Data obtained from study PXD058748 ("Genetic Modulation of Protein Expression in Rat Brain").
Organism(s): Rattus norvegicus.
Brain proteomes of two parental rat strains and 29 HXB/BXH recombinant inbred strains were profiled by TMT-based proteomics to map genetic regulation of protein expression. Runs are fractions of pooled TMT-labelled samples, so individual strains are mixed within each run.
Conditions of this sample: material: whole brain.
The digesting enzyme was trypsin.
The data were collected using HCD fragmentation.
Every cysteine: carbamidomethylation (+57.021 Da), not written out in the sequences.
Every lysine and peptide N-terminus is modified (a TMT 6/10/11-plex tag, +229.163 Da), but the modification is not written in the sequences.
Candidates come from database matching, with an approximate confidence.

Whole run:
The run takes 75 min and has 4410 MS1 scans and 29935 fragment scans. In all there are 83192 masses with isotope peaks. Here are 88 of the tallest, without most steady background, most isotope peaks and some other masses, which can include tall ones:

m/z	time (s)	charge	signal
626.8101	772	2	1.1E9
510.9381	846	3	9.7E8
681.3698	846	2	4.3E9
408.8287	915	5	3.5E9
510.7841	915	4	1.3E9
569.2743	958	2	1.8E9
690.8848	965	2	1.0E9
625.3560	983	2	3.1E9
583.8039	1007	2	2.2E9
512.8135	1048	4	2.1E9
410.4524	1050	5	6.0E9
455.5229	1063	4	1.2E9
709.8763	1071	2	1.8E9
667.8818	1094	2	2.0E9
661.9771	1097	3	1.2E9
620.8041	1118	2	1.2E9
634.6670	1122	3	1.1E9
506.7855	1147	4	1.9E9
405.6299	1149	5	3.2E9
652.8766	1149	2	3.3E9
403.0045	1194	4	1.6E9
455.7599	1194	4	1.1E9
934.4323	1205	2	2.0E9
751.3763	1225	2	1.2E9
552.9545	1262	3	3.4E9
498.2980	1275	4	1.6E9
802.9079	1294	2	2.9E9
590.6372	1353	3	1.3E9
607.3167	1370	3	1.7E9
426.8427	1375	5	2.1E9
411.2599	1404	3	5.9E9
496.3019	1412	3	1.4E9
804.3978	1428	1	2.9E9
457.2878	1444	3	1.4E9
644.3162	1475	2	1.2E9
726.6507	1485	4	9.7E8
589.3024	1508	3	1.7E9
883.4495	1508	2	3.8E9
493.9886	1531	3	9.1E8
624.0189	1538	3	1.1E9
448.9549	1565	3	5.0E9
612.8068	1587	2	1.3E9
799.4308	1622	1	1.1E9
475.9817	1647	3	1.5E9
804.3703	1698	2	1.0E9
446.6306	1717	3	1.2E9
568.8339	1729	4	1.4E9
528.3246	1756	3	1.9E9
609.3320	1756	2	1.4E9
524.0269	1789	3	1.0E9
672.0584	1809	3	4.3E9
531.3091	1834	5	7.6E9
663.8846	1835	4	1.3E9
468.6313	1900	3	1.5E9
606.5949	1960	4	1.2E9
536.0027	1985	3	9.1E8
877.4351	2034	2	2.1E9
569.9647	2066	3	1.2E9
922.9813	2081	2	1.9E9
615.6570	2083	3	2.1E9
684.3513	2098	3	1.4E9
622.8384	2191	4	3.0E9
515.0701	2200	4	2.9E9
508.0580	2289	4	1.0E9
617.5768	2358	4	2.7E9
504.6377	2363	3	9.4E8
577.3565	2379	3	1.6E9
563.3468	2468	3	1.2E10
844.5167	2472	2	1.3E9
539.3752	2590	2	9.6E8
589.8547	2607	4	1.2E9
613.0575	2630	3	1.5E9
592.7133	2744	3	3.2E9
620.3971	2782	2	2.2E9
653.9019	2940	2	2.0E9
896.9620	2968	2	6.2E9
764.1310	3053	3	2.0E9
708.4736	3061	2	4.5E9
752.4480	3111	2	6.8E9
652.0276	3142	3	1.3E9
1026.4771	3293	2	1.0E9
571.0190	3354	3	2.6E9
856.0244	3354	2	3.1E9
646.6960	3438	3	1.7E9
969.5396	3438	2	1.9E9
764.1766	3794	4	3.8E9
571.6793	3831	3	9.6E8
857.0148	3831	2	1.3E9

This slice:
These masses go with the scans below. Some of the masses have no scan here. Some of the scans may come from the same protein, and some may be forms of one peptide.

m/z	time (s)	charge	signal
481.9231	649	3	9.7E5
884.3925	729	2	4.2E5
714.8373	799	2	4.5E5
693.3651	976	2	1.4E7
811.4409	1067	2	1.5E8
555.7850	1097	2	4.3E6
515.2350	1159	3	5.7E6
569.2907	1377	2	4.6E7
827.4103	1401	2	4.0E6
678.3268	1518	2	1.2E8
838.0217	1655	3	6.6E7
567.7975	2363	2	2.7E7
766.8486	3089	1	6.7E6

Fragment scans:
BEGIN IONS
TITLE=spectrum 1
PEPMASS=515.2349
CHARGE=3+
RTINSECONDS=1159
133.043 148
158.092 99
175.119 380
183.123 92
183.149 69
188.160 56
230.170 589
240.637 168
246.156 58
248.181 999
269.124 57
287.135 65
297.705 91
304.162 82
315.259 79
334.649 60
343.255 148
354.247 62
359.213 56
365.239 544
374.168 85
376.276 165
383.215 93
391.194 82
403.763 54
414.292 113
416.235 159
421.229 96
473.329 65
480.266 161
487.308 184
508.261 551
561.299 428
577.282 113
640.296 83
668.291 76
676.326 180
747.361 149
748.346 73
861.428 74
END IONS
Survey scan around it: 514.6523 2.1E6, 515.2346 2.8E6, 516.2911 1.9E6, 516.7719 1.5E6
Ion assignments: cleaved tag = 230.170; b(2) = 508.261; y(5) = 561.299; y(1) = 175.119; y(6) = 676.326; a(2) = 480.266; y(7) = 747.361; immonium C(cam) = 133.043; y(1)-NH3 = 158.092; y(3)-NH3 = 374.168; a(3) = 640.296; y(2) = 304.162; y(3) = 391.194; b(3) = 668.291; y(2)-NH3 = 287.135
Candidates:
1) DYCEADGLSER, 99%
From: Band 4.1-like protein 1 (Epb41l1, Q9WTP0)

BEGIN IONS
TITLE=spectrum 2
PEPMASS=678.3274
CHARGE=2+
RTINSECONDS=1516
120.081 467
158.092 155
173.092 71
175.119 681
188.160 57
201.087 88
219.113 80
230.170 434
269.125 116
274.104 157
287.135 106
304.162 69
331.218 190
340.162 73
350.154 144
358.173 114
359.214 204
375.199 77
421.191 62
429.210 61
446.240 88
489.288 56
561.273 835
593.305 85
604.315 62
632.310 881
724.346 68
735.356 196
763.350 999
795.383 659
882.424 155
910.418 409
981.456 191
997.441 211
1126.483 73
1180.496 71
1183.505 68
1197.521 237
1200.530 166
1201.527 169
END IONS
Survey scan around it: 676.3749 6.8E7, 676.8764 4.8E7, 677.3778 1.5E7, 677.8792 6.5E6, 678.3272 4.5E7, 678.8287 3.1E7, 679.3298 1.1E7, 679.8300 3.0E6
Ion assignments: b(5) = 763.350; b(4) = 632.310; b(3) = 561.273; y(1) = 175.119; y(7) = 795.383; immonium F = 120.081; cleaved tag = 230.170; b(6) = 910.418; y(9) = 997.441; b(1) = 359.214; a(5) = 735.356; b(7) = 981.456; a(1) = 331.218; internal SDA = 274.104; y(1)-NH3 = 158.092; a(6) = 882.424; internal AMF = 350.154; y(3)-NH3 = 358.173; y(2)-NH3 = 287.135; b(2) = 446.240; internal AE = 201.087; y(5) = 593.305; internal FA = 219.113; y(3) = 375.199; internal AE-CO = 173.092; y(2) = 304.162; y(6) = 724.346; internal AMFA = 421.191; a(4) = 604.315; y(4)-NH3 = 429.210
Candidates:
1) ESDAMFAAER, 99%
From: Hepatocyte growth factor-regulated tyrosine kinase substrate (Hgs, Q9JJ50)

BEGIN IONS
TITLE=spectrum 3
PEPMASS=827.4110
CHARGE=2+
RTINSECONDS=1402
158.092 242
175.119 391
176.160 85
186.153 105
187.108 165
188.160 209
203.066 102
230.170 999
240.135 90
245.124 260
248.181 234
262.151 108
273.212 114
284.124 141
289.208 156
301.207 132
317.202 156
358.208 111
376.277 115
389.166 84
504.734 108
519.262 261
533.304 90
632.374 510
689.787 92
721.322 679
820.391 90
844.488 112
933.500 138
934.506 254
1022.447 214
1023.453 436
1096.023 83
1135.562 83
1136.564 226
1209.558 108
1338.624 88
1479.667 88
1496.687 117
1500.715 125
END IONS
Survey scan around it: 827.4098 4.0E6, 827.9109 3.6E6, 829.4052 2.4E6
Ion assignments: cleaved tag = 230.170; b(5) = 721.322; y(6) = 632.374; y(1) = 175.119; b(3) = 519.262; y(2)-NH3 = 245.124; y(1)-NH3 = 158.092; b(8) = 1022.447; internal VS = 187.108; a(1) = 289.208; b(1) = 317.202; y(9) = 933.500; y(3)-NH3 = 358.208; y(2) = 262.151; internal SD = 203.066; y(5) = 533.304; b(6) = 820.391; internal SDVS = 389.166; y(11) = 1135.562
Candidates:
1) SSDSDVSDVSAISR, 99%
From: Regulating synaptic membrane exocytosis protein 1 (Rims1, Q9JIR4)

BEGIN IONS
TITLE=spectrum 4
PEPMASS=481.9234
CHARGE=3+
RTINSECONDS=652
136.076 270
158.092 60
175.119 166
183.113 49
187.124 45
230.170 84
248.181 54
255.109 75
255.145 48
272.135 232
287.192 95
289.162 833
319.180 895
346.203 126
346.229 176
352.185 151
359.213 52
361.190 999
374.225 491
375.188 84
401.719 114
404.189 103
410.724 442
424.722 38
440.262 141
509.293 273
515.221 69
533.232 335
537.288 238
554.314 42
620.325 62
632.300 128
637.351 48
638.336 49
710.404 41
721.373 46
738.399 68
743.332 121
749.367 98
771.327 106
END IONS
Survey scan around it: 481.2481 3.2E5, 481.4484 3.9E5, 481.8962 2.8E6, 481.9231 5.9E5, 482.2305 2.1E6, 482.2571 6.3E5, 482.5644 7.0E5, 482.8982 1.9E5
Ion assignments: y(1) = 175.119; y(4) = 440.262; cleaved tag = 230.170; b(6) = 738.399; y(1)-NH3 = 158.092; b(1) = 359.213; y(2)-NH3 = 255.145; a(6) = 710.404
Candidates:
1) EPPGGAHEPAPR, 90%
From: Voltage-dependent P/Q-type calcium channel subunit alpha (Cacna1a, A0A0G2JXK1)

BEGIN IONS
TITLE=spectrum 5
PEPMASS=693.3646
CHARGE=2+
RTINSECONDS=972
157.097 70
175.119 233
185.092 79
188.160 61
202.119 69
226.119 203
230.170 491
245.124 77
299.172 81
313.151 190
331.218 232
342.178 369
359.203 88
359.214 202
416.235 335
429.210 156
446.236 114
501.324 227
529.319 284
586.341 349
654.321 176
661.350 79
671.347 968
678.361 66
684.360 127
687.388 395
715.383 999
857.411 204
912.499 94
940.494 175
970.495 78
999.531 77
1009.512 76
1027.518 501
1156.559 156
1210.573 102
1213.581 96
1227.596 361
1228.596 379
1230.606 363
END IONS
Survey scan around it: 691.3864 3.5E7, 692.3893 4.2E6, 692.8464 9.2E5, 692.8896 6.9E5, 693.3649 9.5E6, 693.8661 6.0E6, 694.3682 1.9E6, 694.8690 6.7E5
Ion assignments: b(5) = 715.383; y(7) = 671.347; y(11) = 1027.518; cleaved tag = 230.170; a(5) = 687.388; b(4) = 586.341; b(2) = 416.235; y(1) = 175.119; a(1) = 331.218; b(1) = 359.214; internal GGTP = 313.151; y(7)-NH3 = 654.321; prec-H2O++ = 684.360; internal PS = 185.092; y(10) = 970.495; y(11)-H2O = 1009.512; internal PS-CO = 157.097
Candidates:
1) EGAVEPSGGTPR, 45%
2) GEAVEPSGGTPR, 30%
3) something unlisted, 25%

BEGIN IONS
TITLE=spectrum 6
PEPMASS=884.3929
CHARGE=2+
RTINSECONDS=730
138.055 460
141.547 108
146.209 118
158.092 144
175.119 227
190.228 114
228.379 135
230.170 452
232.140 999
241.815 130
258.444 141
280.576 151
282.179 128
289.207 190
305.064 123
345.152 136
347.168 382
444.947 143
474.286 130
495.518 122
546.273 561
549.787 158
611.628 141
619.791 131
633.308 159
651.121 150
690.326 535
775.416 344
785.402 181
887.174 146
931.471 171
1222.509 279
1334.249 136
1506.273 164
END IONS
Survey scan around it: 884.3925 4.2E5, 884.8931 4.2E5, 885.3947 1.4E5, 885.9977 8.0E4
Ion assignments: y(2) = 232.140; b(3) = 546.273; b(5) = 690.326; cleaved tag = 230.170; y(3) = 347.168; y(11) = 1222.509; y(1) = 175.119; a(1) = 289.207; b(6)-H2O = 785.402; b(7) = 931.471; b(4) = 633.308; y(1)-NH3 = 158.092
Candidates:
1) SNDSGIQQCSDDGR, 99%
From: Arf-GAP with coiled-coil, ANK repeat and PH domain-containing protein 2 (Acap2, Q5FVC7)

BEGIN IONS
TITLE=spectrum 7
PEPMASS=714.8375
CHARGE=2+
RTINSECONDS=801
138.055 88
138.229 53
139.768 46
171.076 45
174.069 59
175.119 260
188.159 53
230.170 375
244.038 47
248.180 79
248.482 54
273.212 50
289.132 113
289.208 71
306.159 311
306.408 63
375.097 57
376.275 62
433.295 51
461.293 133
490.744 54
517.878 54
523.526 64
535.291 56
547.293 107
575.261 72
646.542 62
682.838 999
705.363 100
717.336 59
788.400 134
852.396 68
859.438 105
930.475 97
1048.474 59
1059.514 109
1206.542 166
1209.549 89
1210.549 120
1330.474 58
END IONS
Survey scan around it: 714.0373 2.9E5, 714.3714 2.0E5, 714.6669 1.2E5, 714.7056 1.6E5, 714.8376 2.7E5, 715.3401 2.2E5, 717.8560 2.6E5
Ion assignments: prec-CH4SO++ = 682.838; cleaved tag = 230.170; y(2) = 306.159; y(1) = 175.119; b(6)-CH4SO = 788.400; y(2)-NH3 = 289.132; b(9)-CH4SO = 1059.514; b(3) = 547.293; b(7)-CH4SO = 859.438; b(5) = 705.363; b(8)-CH4SO = 930.475; a(1) = 289.208; b(6) = 852.396; y(7)-CH4SO = 717.336; y(10)-CH4SO = 1048.474
Candidates:
1) STETGM[Oxidation]AAEMR, 99%
From: Regulating synaptic membrane exocytosis protein 1 (Rims1, Q9JIR4)

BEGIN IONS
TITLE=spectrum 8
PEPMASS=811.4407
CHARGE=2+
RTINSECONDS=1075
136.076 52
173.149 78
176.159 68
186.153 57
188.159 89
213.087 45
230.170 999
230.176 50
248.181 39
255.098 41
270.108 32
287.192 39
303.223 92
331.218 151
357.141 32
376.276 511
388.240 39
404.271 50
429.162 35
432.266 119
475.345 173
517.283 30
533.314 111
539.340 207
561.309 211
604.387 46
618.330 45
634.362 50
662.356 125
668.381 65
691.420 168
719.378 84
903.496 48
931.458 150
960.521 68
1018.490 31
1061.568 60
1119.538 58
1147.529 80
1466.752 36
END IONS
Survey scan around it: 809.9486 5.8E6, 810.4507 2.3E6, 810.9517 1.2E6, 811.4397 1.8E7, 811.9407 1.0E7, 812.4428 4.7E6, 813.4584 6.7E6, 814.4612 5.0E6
Ion assignments: cleaved tag = 230.170; y(1) = 376.276; b(3) = 561.309; y(2) = 475.345; y(4) = 691.420; b(1) = 331.218; b(7) = 931.458; b(4) = 662.356; b(2) = 432.266; a(3) = 533.314; a(1) = 303.223; b(5) = 719.378; b(9) = 1147.529; y(7) = 960.521; y(8) = 1061.568; a(9) = 1119.538; a(4) = 634.362; a(2) = 404.271; y(6) = 903.496; y(3) = 604.387; internal PD = 213.087; internal PDSE = 429.162; internal GPD = 270.108; internal GPDS = 357.141; b(8) = 1018.490
Candidates:
1) TTETGPDSEVK, 99%
From: Band 4.1-like protein 1 (Epb41l1, Q9WTP0)

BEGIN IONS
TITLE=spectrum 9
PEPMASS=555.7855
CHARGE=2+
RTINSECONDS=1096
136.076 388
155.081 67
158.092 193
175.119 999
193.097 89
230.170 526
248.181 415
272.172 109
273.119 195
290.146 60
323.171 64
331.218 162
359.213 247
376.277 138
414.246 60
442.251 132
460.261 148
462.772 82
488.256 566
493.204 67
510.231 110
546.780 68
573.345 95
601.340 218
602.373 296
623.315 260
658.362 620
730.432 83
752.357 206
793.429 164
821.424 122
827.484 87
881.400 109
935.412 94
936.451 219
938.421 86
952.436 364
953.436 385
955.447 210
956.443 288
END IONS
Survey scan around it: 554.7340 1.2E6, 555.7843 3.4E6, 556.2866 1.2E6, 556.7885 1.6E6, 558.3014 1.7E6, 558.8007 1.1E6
Ion assignments: y(1) = 175.119; b(4) = 658.362; b(2) = 488.256; cleaved tag = 230.170; immonium Y = 136.076; y(5) = 623.315; b(1) = 359.213; b(6) = 936.451; b(3) = 601.340; y(6) = 752.357; y(2)-NH3 = 273.119; y(1)-NH3 = 158.092; a(5) = 793.429; a(1) = 331.218; a(2) = 460.261; b(5) = 821.424; y(4) = 510.231; a(3) = 573.345; prec-H2O++ = 546.780; y(4)-NH3 = 493.204; y(2) = 290.146
Candidates:
1) EELGYDR, 99%
From: Modulator of VRAC current 1 (Mlc1, D4ABB2)

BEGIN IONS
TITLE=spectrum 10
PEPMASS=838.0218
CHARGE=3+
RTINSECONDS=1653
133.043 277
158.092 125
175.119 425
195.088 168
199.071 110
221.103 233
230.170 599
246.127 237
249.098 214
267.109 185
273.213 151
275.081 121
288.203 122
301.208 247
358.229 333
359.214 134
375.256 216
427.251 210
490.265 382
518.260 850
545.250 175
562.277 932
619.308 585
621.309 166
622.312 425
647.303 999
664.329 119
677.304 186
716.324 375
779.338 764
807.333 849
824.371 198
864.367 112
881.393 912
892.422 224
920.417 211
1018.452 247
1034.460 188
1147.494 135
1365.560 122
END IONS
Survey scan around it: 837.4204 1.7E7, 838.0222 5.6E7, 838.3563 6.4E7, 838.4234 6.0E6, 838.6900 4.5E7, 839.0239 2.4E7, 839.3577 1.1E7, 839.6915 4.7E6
Ion assignments: b(4) = 647.303; y(4) = 562.277; y(7) = 881.393; b(3) = 518.260; b(5) = 807.333; a(5) = 779.338; cleaved tag = 230.170; a(4) = 619.308; y(1) = 175.119; a(3) = 490.265; b(2) = 358.229; immonium C(cam) = 133.043; b(1) = 301.208; y(8) = 1018.452; a(6) = 892.422; internal EH-H2O = 249.098; b(6) = 920.417; y(6) = 824.371; b(7) = 1034.460; y(5) = 677.304; internal EH = 267.109; y(4)-NH3 = 545.250; internal HG = 195.088; a(1) = 273.213; y(9) = 1147.494; y(1)-NH3 = 158.092; b(10) = 1365.560; y(2) = 288.203; internal NC = 275.081; y(7)-NH3 = 864.367
Candidates:
1) AGCECLNESDEHGFDNCLR, 99%
From: Thioredoxin-like protein 1 (Txnl1, Q920J4)

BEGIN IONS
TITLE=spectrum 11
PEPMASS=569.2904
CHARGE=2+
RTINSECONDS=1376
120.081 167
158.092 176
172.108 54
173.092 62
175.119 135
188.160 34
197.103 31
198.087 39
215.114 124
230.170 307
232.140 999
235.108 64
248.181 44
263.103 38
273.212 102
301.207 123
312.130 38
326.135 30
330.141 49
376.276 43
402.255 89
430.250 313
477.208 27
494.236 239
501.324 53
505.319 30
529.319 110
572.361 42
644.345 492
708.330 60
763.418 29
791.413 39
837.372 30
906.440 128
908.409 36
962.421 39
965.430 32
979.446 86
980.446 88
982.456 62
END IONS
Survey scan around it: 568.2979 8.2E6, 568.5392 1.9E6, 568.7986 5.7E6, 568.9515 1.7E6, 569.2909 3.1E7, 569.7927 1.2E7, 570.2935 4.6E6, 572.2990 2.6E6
Ion assignments: y(2) = 232.140; b(4) = 644.345; b(2) = 430.250; cleaved tag = 230.170; y(4) = 494.236; y(1)-NH3 = 158.092; immonium F = 120.081; y(1) = 175.119; b(6) = 906.440; y(2)-NH3 = 215.114; b(1) = 301.207; b(3) = 529.319; a(1) = 273.212; a(2) = 402.255; internal DF-CO = 235.108; y(6) = 708.330; a(3) = 501.324; y(3)-NH3 = 330.141; b(5) = 791.413; internal DF = 263.103; y(7) = 837.372; a(5) = 763.418; y(4)-NH3 = 477.208
Candidates:
1) AEVDFDGR, 99%
From: Proton-coupled zinc antiporter SLC30A9, mitochondrial (Slc30a9, A0A8I5ZUD8)

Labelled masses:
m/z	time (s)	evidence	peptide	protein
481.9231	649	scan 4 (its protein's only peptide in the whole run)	EPPGGAHEPAPR	Cacna1a (rests on one peptide)
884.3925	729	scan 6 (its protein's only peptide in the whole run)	SNDSGIQQCSDDGR	Acap2 (rests on one peptide)
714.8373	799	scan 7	STETGM[Oxidation]AAEMR	Rims1
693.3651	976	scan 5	EGAVEPSGGTPR (only a guess)	-
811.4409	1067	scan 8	TTETGPDSEVK	Epb41l1
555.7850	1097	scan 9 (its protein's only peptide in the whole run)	EELGYDR	Mlc1 (rests on one peptide)
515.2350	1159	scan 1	DYCEADGLSER	Epb41l1
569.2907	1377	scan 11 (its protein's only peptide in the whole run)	AEVDFDGR	Slc30a9 (rests on one peptide)
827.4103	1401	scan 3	SSDSDVSDVSAISR	Rims1
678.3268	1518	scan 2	ESDAMFAAER	Hgs
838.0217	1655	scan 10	AGCECLNESDEHGFDNCLR	Txnl1
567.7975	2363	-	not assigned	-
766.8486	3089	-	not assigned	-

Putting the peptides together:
- Scans 1 and 8: 2 peptides of Band 4.1-like protein 1 (Epb41l1, Q9WTP0). These scans cover residues 2-12 and 67-77 of its 879 residues.
- Scans 3 and 7: 2 peptides of Regulating synaptic membrane exocytosis protein 1 (Rims1, Q9JIR4). These scans cover residues 1262-1275 and 1392-1402 of its 1615 residues.